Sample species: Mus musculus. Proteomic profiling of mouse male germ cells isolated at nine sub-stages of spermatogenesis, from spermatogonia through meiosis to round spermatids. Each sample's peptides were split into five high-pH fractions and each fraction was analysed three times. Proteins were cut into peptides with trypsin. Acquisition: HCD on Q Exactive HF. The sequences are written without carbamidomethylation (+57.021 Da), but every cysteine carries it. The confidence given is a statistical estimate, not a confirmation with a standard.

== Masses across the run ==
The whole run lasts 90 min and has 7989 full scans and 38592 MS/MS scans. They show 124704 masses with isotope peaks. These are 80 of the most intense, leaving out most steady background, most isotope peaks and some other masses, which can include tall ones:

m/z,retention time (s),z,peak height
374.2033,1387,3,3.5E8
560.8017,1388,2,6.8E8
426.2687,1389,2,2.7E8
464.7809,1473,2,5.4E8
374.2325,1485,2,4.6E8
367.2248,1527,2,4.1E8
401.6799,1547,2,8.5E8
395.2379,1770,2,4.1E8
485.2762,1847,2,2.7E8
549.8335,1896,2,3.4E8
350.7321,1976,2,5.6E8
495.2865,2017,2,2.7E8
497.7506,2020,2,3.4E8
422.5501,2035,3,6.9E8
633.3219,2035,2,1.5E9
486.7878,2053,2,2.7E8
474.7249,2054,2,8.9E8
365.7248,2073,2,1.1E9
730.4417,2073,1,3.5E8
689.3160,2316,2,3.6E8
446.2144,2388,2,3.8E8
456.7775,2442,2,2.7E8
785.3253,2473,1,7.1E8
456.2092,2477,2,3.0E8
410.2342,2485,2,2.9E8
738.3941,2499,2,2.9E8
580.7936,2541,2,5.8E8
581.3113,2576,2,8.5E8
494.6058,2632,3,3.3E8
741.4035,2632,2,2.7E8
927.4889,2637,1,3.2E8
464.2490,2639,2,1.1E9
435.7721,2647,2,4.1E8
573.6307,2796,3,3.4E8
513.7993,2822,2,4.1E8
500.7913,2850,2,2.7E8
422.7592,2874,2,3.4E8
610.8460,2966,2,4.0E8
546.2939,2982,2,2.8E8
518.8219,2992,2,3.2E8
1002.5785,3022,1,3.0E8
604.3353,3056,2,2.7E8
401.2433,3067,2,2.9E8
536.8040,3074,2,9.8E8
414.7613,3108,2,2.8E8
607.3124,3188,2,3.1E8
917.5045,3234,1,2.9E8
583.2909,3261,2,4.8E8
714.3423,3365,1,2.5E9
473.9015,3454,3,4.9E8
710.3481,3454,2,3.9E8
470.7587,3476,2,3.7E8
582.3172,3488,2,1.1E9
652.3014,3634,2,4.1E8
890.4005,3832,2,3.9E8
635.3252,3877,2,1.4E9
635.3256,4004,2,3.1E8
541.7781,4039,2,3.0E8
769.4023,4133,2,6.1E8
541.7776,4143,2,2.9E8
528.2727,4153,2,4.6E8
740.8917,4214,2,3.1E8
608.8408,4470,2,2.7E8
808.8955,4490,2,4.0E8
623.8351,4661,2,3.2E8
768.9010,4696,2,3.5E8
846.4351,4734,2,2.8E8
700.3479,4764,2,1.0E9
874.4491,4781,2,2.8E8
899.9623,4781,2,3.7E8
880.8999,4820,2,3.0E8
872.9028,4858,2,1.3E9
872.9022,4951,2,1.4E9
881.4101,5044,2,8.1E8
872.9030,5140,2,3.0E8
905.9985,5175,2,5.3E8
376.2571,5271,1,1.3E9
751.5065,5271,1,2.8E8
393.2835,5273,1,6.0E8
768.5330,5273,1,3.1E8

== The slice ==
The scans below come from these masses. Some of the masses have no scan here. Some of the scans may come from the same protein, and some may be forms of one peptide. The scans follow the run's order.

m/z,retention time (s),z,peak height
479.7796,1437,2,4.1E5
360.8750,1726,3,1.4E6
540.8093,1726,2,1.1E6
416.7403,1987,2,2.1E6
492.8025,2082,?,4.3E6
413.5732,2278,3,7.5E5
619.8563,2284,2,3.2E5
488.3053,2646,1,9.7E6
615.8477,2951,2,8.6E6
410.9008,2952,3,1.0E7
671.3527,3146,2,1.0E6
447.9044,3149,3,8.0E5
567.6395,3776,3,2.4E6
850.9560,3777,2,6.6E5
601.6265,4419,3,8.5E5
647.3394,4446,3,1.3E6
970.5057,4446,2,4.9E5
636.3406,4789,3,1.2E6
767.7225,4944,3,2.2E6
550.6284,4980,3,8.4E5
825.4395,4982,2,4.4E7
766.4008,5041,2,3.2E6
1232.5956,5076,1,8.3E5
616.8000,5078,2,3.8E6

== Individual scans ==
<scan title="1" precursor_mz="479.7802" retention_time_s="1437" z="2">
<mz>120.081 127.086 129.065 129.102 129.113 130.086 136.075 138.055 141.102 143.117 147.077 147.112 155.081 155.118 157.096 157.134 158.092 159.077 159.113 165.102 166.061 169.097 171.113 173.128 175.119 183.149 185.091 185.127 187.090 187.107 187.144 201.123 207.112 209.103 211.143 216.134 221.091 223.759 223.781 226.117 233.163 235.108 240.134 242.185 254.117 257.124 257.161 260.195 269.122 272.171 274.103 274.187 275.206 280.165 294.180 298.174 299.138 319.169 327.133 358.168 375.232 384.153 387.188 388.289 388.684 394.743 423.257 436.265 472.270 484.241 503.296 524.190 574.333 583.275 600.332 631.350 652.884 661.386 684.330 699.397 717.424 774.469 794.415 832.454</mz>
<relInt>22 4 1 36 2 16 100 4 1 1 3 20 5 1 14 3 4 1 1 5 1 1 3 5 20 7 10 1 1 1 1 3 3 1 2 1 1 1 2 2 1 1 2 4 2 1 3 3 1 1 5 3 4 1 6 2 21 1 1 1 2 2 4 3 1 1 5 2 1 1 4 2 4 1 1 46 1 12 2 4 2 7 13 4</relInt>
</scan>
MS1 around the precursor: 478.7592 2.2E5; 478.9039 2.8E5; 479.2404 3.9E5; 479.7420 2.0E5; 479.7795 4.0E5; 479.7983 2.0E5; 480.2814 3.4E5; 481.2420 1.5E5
Sequence: SPLSADLKK
Probability: 0.99
Assigned peaks: y1-H2O 129.102, y1-NH3 130.086, y1 147.112, a2 157.096, b2 185.091, y2 275.206, b3-H2O 280.165, b3 298.174, y3 388.289, y8(2+) 436.265, y6 661.386, y7 774.469
Probably co-isolated: YYGAQTVR (2+, m/z 479.24): y1 175.119, y2 274.187, b2 327.133, y3 375.232, b3 384.153, y5 574.333, y6 631.350, y7 794.415

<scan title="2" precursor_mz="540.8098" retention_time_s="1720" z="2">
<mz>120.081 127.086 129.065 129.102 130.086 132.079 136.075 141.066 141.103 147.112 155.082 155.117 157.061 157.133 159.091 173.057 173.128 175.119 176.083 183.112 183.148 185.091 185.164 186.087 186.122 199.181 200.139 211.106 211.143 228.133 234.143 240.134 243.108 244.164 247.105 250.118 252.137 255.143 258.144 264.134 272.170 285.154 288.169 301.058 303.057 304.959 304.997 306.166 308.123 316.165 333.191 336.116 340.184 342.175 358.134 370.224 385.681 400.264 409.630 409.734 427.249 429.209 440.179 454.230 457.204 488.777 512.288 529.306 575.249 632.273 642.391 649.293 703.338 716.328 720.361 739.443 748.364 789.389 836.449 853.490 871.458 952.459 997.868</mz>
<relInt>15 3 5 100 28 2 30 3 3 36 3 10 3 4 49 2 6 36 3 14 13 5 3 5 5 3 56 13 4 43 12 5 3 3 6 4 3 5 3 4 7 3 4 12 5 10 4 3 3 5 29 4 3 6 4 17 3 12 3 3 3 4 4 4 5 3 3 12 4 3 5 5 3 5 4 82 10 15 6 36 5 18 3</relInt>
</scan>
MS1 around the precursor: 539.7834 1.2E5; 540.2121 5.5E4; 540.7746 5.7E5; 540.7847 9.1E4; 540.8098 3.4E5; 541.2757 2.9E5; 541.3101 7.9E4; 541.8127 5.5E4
Sequence: NLNPLEKPR
Probability: 0.99
Assigned peaks: y1 175.119, a2 200.139, b2-NH3 211.106, b2 228.133, y2-NH3 255.143, y2 272.170, internal-PLE 340.184, b3 342.175, y6(2+) 370.224, y3 400.264, y7(2+) 427.249, internal-NPLE 454.230, y4-NH3 512.288, y4 529.306, y5 642.391, y6 739.443, y7-NH3 836.449, y7 853.490

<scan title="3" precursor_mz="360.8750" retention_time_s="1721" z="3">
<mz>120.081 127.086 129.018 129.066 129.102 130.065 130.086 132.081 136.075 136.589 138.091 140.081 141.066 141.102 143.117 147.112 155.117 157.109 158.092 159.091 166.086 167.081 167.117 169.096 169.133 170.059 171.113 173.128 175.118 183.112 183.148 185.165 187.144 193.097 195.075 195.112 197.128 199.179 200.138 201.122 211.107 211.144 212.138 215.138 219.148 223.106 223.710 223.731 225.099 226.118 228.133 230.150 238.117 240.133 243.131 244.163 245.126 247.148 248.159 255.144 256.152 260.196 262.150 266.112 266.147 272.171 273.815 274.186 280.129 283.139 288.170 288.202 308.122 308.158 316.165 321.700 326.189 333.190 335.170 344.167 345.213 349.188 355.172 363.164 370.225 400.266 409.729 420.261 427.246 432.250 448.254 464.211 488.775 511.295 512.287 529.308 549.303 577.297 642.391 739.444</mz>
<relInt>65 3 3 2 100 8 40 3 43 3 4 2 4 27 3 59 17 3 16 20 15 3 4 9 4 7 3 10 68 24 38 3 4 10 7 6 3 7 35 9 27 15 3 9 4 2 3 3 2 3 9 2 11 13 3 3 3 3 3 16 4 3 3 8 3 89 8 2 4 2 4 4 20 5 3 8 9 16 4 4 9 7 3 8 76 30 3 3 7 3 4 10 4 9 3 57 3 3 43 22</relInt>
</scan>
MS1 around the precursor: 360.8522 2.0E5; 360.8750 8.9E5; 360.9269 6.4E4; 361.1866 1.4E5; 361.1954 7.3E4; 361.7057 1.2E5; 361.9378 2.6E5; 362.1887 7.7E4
Same neutral mass as scan 2, in a different charge state and at about the same time. Shared peaks include that scan's y1, y2, y3, y4, y5, y6, y6(2+) and y7(2+).
Sequence: NLNPLEKPR
Probability: 0.99
Assigned peaks: y2(2+) 136.589, y1-H2O 157.109, y1-NH3 158.092, y1 175.118, a2 200.138, b2-NH3 211.107, b2 228.133, y2-NH3 255.144, y4-H2O(2+) 256.152, y2 272.171, y5(2+) 321.700, y6(2+) 370.225, y3 400.266, y7(2+) 427.246, y4-H2O 511.295, y4 529.308, y5 642.391, y6 739.444

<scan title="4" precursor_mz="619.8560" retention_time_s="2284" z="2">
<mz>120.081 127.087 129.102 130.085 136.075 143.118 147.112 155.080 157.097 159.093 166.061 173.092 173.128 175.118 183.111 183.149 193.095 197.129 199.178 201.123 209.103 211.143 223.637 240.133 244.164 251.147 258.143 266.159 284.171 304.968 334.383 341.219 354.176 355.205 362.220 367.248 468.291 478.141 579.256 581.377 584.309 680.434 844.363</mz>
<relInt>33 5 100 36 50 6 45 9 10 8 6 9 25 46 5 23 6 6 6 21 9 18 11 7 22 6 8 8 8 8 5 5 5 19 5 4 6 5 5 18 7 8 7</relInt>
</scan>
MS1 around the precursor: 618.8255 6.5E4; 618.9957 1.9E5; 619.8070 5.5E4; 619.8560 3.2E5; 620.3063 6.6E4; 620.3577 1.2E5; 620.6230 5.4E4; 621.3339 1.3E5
Sequence: LSGTEAVLIAHK
Probability: 0.99
Assigned peaks: y1-H2O 129.102, y1-NH3 130.085, y1 147.112, a2 173.128, b2-H2O 183.111, b2 201.123, b3-H2O 240.133, b3 258.143, y2-H2O 266.159, y2 284.171, y3 355.205, y4 468.291, y5 581.377, y6 680.434

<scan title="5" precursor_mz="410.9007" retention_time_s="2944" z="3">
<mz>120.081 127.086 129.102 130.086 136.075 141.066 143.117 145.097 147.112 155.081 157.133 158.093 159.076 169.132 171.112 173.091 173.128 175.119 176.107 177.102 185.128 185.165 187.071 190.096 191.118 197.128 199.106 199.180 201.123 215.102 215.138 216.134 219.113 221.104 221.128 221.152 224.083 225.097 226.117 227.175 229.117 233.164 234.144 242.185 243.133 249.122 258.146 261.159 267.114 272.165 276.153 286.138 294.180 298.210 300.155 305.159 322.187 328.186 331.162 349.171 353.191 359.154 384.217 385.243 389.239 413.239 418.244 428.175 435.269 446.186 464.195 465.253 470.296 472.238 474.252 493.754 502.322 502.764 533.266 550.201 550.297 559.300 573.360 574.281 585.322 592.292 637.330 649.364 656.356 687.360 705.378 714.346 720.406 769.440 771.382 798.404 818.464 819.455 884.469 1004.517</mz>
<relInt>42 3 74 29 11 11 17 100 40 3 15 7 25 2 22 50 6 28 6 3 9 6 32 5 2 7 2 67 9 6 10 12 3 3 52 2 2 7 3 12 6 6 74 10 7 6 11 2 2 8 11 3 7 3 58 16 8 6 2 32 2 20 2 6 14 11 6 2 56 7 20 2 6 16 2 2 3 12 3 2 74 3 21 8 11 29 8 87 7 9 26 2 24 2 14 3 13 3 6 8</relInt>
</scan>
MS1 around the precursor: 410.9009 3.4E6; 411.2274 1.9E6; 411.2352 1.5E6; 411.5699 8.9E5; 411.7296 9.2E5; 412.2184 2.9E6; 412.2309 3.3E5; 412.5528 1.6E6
Sequence: LLGELLKDN(+0.98)SK
Probability: 0.99
Assigned peaks: y1-H2O 129.102, y1-NH3 130.086, y1 147.112, a2 199.180, y2-H2O 216.134, b2 227.175, y2 234.144, internal-LGE 300.155, y3-H2O 331.162, y3 349.171, y6(2+) 353.191, internal-KDN(+0.98) 359.154, a4 385.243, b4 413.239, y4-H2O 446.186, y4 464.195, y8-H2O(2+) 465.253, internal-LLKD 470.296, internal-LKDN(+0.98) 472.238, y8(2+) 474.252, y9-H2O(2+) 493.754, y9(2+) 502.764, y10-H2O(2+) 550.297, y10(2+) 559.300, y5-H2O 574.281, y5 592.292, y6-H2O 687.360, y6 705.378, y7 818.464, y9 1004.517

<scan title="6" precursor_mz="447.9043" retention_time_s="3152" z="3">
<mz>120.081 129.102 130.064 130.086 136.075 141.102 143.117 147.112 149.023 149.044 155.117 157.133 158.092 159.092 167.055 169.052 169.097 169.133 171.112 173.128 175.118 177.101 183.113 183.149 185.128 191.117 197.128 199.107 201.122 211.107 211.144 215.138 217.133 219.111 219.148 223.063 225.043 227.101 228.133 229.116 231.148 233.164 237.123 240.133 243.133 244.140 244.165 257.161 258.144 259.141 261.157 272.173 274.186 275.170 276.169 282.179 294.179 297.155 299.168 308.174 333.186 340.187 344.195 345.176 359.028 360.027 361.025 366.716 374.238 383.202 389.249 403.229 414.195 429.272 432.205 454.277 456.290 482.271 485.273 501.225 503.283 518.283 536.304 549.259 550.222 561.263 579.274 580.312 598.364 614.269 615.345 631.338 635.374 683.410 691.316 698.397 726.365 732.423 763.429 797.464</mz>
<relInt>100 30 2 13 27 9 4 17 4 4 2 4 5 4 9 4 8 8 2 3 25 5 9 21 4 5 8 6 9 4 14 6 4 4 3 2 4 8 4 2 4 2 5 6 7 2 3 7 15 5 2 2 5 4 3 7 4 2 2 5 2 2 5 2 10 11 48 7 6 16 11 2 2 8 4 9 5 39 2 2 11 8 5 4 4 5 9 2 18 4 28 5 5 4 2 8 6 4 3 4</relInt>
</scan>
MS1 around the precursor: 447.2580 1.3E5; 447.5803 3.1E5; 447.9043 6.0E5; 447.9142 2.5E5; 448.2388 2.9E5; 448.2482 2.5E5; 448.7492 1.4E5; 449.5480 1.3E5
Sequence: KTDSFFLEVQK
Probability: 0.99
Assigned peaks: Imm-F 120.081, y1-H2O 129.102, y1-NH3 130.086, y1 147.112, y2-H2O 257.161, y2-NH3 258.144, y2 275.170, b3 345.176, y3 374.238, b4-H2O 414.195, b4 432.205, y4-H2O 485.273, y4 503.283, b5-H2O 561.263, b5 579.274, y6 763.429

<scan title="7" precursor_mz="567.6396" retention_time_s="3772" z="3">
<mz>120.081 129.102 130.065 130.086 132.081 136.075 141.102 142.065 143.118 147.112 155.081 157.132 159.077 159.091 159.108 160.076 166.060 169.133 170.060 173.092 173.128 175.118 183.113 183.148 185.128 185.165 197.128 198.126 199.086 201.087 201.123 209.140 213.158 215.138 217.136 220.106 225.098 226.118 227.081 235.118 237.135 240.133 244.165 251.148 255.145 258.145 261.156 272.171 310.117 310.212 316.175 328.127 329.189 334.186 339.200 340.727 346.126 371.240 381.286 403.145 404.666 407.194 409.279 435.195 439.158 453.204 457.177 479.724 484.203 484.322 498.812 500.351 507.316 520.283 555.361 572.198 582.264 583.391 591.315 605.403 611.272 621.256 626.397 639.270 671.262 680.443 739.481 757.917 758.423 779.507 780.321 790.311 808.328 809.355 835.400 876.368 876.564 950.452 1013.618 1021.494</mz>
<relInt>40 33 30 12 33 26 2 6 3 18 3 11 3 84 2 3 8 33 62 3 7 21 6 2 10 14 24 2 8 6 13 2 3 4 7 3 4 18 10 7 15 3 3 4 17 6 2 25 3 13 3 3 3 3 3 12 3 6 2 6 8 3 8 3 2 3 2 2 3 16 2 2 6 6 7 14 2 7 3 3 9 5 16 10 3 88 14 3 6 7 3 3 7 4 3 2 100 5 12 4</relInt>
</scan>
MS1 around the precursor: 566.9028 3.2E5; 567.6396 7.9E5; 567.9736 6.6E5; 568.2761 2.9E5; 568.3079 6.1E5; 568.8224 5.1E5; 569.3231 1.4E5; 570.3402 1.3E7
Sequence: WGTEDVHPVPVLVPR
Probability: 0.99
Assigned peaks: Imm-W 159.091, y1 175.118, y2-NH3 255.145, y2 272.171, internal-PVL 310.212, internal-VHP 334.186, y6(2+) 340.727, internal-TED 346.126, y3 371.240, internal-GTED 403.145, internal-VPVL 409.279, y4 484.322, y9(2+) 507.316, y5 583.391, internal-PVPVLV 605.403, y6 680.443, y14(2+) 757.917, y7 779.507, y8 876.564, y9 1013.618

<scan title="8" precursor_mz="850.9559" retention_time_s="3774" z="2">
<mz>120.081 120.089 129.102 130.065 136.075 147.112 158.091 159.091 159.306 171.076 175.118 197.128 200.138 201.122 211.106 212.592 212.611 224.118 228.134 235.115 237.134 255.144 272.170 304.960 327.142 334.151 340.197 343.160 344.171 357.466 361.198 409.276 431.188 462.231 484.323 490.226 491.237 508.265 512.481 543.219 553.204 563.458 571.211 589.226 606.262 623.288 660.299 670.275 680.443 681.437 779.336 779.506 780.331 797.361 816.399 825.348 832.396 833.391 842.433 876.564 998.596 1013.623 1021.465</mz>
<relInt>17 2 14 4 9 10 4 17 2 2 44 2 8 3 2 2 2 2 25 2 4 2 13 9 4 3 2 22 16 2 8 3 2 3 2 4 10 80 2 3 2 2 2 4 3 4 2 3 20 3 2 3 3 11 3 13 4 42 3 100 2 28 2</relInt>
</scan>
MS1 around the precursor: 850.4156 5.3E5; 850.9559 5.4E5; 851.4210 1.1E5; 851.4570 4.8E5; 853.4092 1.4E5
Same neutral mass as scan 7, in a different charge state and at about the same time. Recurring here: scan 7's y1, y2, y4, y6, y7, y8 and y9.
Sequence: WGTEDVHPVPVLVPR
Probability: 0.99
Assigned peaks: y1-NH3 158.091, Imm-W 159.091, y1 175.118, internal-PV 197.128, internal-VH 237.134, y2-NH3 255.144, y2 272.170, b3-H2O 327.142, internal-VPVL 409.276, y4 484.323, b5-H2O 571.211, b5 589.226, b6-H2O 670.275, y6 680.443, y7 779.506, b7 825.348, precursor-NH3(2+) 842.433, y8 876.564, y9 1013.623, b9 1021.465

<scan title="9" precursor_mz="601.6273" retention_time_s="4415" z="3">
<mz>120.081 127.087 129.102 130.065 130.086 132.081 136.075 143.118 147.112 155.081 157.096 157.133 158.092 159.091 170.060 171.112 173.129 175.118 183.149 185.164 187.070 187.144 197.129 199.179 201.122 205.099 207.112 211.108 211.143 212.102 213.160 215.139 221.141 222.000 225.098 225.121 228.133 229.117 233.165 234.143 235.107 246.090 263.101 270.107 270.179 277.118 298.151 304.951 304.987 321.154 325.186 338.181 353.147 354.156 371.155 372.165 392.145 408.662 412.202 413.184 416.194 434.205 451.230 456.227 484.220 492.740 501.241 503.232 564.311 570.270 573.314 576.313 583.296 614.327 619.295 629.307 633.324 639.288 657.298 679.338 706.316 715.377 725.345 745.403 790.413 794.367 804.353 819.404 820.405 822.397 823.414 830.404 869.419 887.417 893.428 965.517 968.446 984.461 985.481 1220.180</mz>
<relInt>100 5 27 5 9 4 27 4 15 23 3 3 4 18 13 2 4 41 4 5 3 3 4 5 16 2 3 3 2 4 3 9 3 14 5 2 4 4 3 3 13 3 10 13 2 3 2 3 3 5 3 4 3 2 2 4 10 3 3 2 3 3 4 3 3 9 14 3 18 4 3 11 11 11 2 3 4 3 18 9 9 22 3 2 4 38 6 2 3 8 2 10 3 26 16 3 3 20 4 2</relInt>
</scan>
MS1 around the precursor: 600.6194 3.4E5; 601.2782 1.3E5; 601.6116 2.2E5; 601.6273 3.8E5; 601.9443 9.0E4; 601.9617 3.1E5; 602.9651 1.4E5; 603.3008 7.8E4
Sequence: WKDFELPGDTLYYR
Probability: 0.99
Assigned peaks: Imm-F 120.081, internal-PG-CO 127.087, Imm-Y 136.075, internal-PG 155.081, b2(2+) 158.092, Imm-W 159.091, y1 175.118, internal-LP-CO 183.149, internal-TL-CO 187.144, internal-TL-H2O 197.129, internal-LP 211.143, internal-TL 215.139, internal-DF-CO 235.107, internal-DF 263.101, internal-PGD 270.107, internal-FE 277.118, b2-NH3 298.151, y2-NH3 321.154, y2 338.181, internal-PGDT 371.155, internal-DFE 392.145, b3-H2O 412.202, b3-NH3 413.184, y3-NH3 484.220, y8(2+) 492.740, y3 501.241, y4 614.327, b5 706.316, y5 715.377, b6 819.404, y6 830.404, y7-H2O 869.419, y7 887.417, y8 984.461

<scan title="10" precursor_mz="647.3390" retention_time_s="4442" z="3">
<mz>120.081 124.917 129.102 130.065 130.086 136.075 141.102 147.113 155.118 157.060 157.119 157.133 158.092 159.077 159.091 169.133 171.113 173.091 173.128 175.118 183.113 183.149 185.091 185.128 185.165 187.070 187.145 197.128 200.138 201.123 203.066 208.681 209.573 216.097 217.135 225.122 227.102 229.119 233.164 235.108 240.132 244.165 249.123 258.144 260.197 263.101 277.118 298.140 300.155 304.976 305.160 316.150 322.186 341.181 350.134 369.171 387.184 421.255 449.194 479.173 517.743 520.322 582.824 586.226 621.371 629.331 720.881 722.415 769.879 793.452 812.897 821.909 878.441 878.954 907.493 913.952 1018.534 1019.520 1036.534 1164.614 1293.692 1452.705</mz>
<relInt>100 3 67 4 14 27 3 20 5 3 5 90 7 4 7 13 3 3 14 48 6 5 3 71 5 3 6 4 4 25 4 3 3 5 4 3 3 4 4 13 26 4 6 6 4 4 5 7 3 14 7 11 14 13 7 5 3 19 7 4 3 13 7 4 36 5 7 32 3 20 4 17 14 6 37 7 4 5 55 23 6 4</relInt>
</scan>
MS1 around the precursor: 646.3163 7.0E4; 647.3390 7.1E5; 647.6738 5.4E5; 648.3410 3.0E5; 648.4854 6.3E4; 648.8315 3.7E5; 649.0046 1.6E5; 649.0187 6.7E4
Sequence: LALSDFEKENATTVVFR
Probability: 0.99
Assigned peaks: Imm-F 120.081, a2 157.133, y1-NH3 158.092, internal-AT 173.091, internal-LS-CO 173.128, y1 175.118, internal-LS-H2O 183.113, b2 185.128, internal-LS 201.123, internal-SD 203.066, internal-DF-CO 235.108, internal-EK-H2O 240.132, internal-FE-CO 249.123, internal-EK 258.144, internal-DF 263.101, internal-FE 277.118, internal-LSD-H2O 298.140, y2-NH3 305.160, internal-LSD 316.150, y2 322.186, internal-SDF 350.134, internal-EKE 387.184, y3 421.255, internal-SDFE 479.173, y4 520.322, y10(2+) 582.824, y5 621.371, b6-H2O 629.331, y12(2+) 720.881, y6 722.415, y13-NH3(2+) 769.879, y7 793.452, y14-H2O(2+) 812.897, y14(2+) 821.909, y15(2+) 878.441, y8 907.493, y16(2+) 913.952, y9-H2O 1018.534, y9-NH3 1019.520, y9 1036.534, y10 1164.614, y11 1293.692

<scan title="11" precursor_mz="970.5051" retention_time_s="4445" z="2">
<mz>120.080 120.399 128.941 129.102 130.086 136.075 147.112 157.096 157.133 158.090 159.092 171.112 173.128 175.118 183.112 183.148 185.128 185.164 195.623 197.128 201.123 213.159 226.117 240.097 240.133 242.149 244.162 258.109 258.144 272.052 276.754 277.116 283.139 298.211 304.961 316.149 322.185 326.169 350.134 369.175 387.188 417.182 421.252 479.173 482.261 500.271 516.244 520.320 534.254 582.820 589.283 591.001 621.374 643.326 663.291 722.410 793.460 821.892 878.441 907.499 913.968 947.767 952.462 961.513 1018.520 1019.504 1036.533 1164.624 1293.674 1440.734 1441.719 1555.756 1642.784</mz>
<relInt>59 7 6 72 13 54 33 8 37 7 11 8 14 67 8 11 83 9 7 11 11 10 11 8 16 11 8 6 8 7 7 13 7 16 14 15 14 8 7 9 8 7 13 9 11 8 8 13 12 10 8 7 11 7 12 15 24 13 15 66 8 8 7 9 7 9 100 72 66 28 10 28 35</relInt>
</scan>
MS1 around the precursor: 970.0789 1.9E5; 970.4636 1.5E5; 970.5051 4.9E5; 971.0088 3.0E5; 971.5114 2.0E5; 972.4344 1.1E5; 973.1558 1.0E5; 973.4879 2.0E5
Same neutral mass as scan 10, at another charge and at about the same time. The peaks in common include scan 10's y8, y9, y10, y10(2+), y11, y14(2+), y15(2+) and y16(2+).
Sequence: LALSDFEKENATTVVFR
Probability: 0.99
Assigned peaks: Imm-F 120.080, a2 157.133, y1-NH3 158.090, internal-LS-CO 173.128, y1 175.118, internal-LS-H2O 183.112, b2 185.128, internal-LS 201.123, internal-EK-H2O 240.133, internal-EK 258.144, internal-FE 277.116, b3 298.211, internal-LSD 316.149, y2 322.185, internal-SDF 350.134, internal-EKE-H2O 369.175, internal-EKE 387.188, y3 421.252, internal-SDFE 479.173, b5-H2O 482.261, b5 500.271, y4 520.320, internal-FEKE 534.254, y10(2+) 582.820, y5 621.374, y6 722.410, y7 793.460, y14(2+) 821.892, y15(2+) 878.441, y8 907.499, y16(2+) 913.968, precursor-H2O(2+) 961.513, y9-H2O 1018.520, y9-NH3 1019.504, y9 1036.533, y10 1164.624, y11 1293.674, y12 1440.734, y13 1555.756, y14 1642.784

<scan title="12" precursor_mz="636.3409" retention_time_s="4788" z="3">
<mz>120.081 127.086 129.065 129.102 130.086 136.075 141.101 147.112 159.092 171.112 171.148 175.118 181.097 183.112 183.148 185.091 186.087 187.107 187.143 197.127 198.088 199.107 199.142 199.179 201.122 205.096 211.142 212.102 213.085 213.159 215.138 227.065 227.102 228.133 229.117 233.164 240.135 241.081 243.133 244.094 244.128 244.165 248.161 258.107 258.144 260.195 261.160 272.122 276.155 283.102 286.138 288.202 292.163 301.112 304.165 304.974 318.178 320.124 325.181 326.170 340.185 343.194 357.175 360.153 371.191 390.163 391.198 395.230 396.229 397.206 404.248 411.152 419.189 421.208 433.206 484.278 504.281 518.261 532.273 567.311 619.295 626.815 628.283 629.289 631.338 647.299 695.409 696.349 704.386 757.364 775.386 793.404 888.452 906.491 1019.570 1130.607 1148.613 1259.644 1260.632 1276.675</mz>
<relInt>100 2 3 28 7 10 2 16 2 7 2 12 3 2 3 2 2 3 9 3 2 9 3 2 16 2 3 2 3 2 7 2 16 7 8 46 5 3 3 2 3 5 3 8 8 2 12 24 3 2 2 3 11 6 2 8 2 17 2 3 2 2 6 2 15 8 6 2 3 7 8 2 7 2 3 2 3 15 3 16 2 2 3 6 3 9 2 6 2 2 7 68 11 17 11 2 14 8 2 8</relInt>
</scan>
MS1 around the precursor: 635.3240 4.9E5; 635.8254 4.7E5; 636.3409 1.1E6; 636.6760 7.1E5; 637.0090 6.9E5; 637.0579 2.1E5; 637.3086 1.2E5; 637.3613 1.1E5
Sequence: LFGDVVQELLPEYKEK
Probability: 0.99
Assigned peaks: Imm-F 120.081, y1-H2O 129.102, y1-NH3 130.086, Imm-Y 136.075, y1 147.112, internal-VV-CO 171.148, internal-LP-CO 183.148, internal-PE-CO 199.107, internal-VV 199.142, internal-FG 205.096, internal-LP 211.142, internal-EL-CO 215.138, internal-PE 227.102, internal-VQ 228.133, a2 233.164, internal-EL 243.133, internal-QE 258.107, y2-H2O 258.144, b2 261.160, internal-GDV 272.122, y2 276.155, internal-YK 292.163, b3 318.178, internal-FGD 320.124, internal-LPE 340.185, internal-VQE 357.175, internal-QEL 371.191, internal-PEY 390.163, y6(2+) 397.206, y3 404.248, internal-FGDV 419.189, internal-EYK 421.208, b4 433.206, a5 504.281, internal-PEYK 518.261, b5 532.273, y4 567.311, b6 631.338, internal-PEYKE 647.299, y5 696.349, y6-H2O 775.386, y6 793.404, b8 888.452, y7 906.491, y8 1019.570, y9-H2O 1130.607, y9 1148.613, y10-NH3 1259.644, y10 1276.675

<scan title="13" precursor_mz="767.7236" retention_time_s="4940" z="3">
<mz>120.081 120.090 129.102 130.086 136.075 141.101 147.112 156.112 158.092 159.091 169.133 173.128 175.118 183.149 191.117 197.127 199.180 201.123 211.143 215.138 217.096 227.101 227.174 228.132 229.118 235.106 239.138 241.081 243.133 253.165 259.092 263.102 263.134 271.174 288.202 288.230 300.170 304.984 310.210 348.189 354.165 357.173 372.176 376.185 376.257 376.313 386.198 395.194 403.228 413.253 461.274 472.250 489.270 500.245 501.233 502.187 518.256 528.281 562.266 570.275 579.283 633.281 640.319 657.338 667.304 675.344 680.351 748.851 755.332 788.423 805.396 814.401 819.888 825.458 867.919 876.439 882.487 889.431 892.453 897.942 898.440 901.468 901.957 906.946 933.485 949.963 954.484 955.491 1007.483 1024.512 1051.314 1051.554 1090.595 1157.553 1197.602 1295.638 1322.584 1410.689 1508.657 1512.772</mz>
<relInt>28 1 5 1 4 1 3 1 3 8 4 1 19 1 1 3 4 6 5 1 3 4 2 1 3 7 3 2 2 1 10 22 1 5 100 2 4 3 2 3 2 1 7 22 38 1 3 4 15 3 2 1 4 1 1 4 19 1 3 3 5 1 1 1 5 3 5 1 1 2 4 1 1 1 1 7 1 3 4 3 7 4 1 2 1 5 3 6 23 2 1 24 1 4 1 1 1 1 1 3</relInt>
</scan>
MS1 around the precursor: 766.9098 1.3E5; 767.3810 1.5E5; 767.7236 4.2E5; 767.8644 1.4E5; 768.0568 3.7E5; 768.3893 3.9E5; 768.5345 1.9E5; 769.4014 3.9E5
Sequence: FDLLWLIQDRPDRDN(+0.98)DLR
Probability: 0.99
Assigned peaks: Imm-F 120.081, y1-NH3 158.092, Imm-W 159.091, y1 175.118, internal-LL-CO 199.180, internal-DL-CO 201.123, internal-LL 227.174, internal-DL 229.118, a2 235.106, b2 263.102, y2-NH3 271.174, y2 288.202, internal-LW 300.170, a3 348.189, internal-IQD 357.173, b3 376.185, y3-NH3 386.198, y6(2+) 395.194, y3 403.228, internal-LLW 413.253, a4 461.274, b4 489.270, y4-H2O 500.245, y8(2+) 501.233, internal-DRDN(+0.98) 502.187, y4 518.256, internal-DLLW 528.281, y9-H2O(2+) 570.275, y9(2+) 579.283, y5 633.281, b5-H2O 657.338, b5 675.344, y12-NH3(2+) 748.851, b6 788.423, y13-NH3(2+) 805.396, b14(2+) 892.453, y14-H2O(2+) 897.942, y14-NH3(2+) 898.440, y14(2+) 906.946, b15(2+) 949.963, y15-H2O(2+) 954.484, b16(2+) 1007.483, y9 1157.553, b12 1512.772

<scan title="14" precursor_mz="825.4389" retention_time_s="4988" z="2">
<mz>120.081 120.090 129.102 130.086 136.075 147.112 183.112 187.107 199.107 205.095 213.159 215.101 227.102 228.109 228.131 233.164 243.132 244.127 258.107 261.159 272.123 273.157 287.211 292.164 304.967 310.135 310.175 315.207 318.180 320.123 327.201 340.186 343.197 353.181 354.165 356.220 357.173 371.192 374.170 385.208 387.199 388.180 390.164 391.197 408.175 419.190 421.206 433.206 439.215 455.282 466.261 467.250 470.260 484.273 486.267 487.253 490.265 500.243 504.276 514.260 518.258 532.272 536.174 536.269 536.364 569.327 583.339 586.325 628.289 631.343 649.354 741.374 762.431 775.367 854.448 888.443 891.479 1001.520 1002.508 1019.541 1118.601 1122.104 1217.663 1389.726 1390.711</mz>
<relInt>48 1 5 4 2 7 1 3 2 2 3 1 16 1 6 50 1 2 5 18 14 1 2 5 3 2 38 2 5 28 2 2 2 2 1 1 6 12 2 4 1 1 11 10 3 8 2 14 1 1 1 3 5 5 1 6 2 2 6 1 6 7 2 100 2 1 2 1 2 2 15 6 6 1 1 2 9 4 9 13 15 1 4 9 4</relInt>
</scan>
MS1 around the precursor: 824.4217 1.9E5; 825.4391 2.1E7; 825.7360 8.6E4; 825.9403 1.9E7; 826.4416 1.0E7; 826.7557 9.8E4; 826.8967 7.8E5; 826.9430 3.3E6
Compared with scan 12, the neutral mass is about 257.14 Da lighter. Recurring here: scan 12's b2, b3, b4, b5, b6, b8 and y1. Shifted by that mass: that scan's y4 to 310.175 (y2 here), y5 to 439.215 (y3 here), y6 to 536.269 (y4 here), y7 to 649.354 (y5 here), y8 to 762.431 (y6 here).
Sequence: LFGDVVQELLPEYK
Probability: 0.99
Assigned peaks: Imm-F 120.081, y1-H2O 129.102, y1-NH3 130.086, Imm-Y 136.075, y1 147.112, internal-DV-CO 187.107, internal-PE-CO 199.107, internal-FG 205.095, internal-DV 215.101, internal-PE 227.102, internal-VQ 228.131, a2 233.164, internal-EL 243.132, internal-QE 258.107, b2 261.159, internal-GDV 272.123, y2-H2O 292.164, y2 310.175, b3 318.180, internal-FGD 320.123, internal-VVQ 327.201, internal-LPE 340.186, internal-QEL-H2O 353.181, internal-VQE 357.173, internal-QEL 371.192, internal-PEY 390.164, internal-FGDV 419.190, y3-H2O 421.206, b4 433.206, y3 439.215, internal-VQEL 470.260, internal-QELL 484.273, a5 504.276, b5-H2O 514.260, y4-H2O 518.258, b5 532.272, y4 536.269, b6 631.343, y5 649.354, y6 762.431, b8 888.443, y7 891.479, b9 1001.520, y8-NH3 1002.508, y8 1019.541, y9 1118.601, y10 1217.663, y12 1389.726

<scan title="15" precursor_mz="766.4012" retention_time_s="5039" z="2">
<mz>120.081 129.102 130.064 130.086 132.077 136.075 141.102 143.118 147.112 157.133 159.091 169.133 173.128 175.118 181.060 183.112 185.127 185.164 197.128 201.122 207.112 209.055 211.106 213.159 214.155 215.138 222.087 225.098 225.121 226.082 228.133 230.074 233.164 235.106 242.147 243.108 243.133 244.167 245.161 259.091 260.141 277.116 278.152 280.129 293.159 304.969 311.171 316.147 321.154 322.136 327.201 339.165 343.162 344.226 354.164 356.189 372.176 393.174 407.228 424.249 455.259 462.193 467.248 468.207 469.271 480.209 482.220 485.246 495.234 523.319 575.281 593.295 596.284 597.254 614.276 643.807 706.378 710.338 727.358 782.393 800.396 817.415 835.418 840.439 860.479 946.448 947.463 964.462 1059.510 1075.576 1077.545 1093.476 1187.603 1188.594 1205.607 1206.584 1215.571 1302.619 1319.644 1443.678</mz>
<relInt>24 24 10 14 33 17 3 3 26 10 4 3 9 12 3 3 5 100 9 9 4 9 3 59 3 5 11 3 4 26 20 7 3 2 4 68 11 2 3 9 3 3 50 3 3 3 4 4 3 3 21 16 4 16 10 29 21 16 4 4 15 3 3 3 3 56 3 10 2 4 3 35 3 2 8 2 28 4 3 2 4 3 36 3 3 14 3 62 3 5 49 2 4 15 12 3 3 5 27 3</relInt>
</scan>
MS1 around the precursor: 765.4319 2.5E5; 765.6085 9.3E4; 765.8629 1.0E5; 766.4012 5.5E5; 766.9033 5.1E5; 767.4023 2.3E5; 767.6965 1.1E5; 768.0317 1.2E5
Sequence: VLNQLEELLSDMK
Probability: 0.99
Assigned peaks: y1-H2O 129.102, y1-NH3 130.086, y1 147.112, internal-LS-CO 173.128, internal-LS-H2O 183.112, a2 185.164, internal-LS 201.122, b2 213.159, internal-QL-CO 214.155, internal-LE-CO 215.138, internal-LE-H2O 225.121, internal-LN 228.133, internal-QL 242.147, internal-NQ 243.108, internal-LE 243.133, internal-EE 259.091, y2-H2O 260.141, y2 278.152, internal-LSD 316.147, b3 327.201, internal-LEE-H2O 354.164, internal-LNQ 356.189, internal-LEE 372.176, y3 393.174, b4 455.259, internal-LNQL 469.271, y4 480.209, y5-H2O 575.281, y5 593.295, y6 706.378, y7-H2O 817.415, y7 835.418, y8-H2O 946.448, y8 964.462, y9 1077.545, y10-H2O 1187.603, y10 1205.607, y11-NH3 1302.619, y11 1319.644

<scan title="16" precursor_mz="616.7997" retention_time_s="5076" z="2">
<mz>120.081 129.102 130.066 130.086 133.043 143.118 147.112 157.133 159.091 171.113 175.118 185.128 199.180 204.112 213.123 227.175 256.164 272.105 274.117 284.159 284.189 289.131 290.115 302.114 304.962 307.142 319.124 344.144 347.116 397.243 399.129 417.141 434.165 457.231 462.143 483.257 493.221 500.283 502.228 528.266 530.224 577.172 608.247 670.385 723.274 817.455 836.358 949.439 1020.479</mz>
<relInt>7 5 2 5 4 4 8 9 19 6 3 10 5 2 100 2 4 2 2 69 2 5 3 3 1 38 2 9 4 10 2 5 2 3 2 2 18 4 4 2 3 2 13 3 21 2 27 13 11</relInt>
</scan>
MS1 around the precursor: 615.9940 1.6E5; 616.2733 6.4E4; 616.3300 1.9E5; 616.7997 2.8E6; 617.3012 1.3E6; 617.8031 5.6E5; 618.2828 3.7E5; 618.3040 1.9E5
Sequence: (+42.01)-AVALLDDWCK
Probability: 0.99
Assigned peaks: y1-H2O 129.102, y1-NH3 130.086, Imm-C(cam) 133.043, internal-VA-CO 143.118, y1 147.112, Imm-W 159.091, internal-VA 171.113, a2 185.128, internal-LL-CO 199.180, b2 213.123, internal-LL 227.175, a3 256.164, internal-DW-CO 274.117, b3 284.159, y2-H2O 289.131, y2-NH3 290.115, internal-DW 302.114, y2 307.142, internal-LDD 344.144, internal-WC 347.116, b4 397.243, internal-DDW 417.141, internal-LLDD 457.231, internal-DWC 462.143, y3 493.221, y8-NH3(2+) 502.228, internal-LDDW 530.224, internal-DDWC 577.172, y4 608.247, y5 723.274, y6 836.358, y7 949.439, y8 1020.479

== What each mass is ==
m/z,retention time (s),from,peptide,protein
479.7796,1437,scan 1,SPLSADLKK,Tdrd12
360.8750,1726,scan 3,NLNPLEKPR,Tdrd12
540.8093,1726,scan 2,NLNPLEKPR,Tdrd12
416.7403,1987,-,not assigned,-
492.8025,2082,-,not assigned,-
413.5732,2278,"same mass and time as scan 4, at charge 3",LSGTEAVLIAHK,Kntc1
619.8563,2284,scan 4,LSGTEAVLIAHK,Kntc1
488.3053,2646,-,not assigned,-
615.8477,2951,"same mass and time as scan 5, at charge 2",LLGELLKDN(+0.98)SK,Taldo1
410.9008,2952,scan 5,LLGELLKDN(+0.98)SK,Taldo1
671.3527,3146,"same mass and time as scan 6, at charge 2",KTDSFFLEVQK,Zzef1
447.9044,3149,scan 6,KTDSFFLEVQK,Zzef1
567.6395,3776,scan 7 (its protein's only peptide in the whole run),WGTEDVHPVPVLVPR,Rhox7b (rests on one peptide)
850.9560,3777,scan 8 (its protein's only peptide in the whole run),WGTEDVHPVPVLVPR,Rhox7b (rests on one peptide)
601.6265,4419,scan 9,WKDFELPGDTLYYR,Zzef1
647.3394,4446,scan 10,LALSDFEKENATTVVFR,Kntc1
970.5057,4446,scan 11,LALSDFEKENATTVVFR,Kntc1
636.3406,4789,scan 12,LFGDVVQELLPEYKEK,Mcm7
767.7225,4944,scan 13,FDLLWLIQDRPDRDN(+0.98)DLR,Mcm7
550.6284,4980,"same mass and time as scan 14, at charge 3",LFGDVVQELLPEYK,Mcm7
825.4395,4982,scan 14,LFGDVVQELLPEYK,Mcm7
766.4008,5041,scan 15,VLNQLEELLSDMK,Chd5
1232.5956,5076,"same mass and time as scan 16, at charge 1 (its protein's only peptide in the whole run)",(+42.01)-AVALLDDWCK,Pnma5 (rests on one peptide)
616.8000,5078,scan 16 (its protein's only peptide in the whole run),(+42.01)-AVALLDDWCK,Pnma5 (rests on one peptide)

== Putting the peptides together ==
- Scans 1, 2 and 3: 2 peptides of Putative ATP-dependent RNA helicase TDRD12 (Tdrd12, Q9CWU0). These scans cover residues 217-225 and 390-398 of its 1215 residues.
- Scans 4, 10 and 11: 2 peptides of Kinetochore-associated protein 1 (Kntc1, Q8C3Y4). These scans cover residues 706-722 and 1744-1755 of its 2207 residues.
- Scans 6 and 9: 2 peptides of Zinc finger ZZ-type and EF-hand domain-containing protein 1 (Zzef1, Q5SSH7). These scans cover residues 2454-2464 and 2728-2741 of its 2924 residues.
- Scans 12, 13 and 14: 3 peptides of DNA replication licensing factor MCM7 (Mcm7, Q61881). These scans cover residues 76-91 and 515-532 of its 719 residues.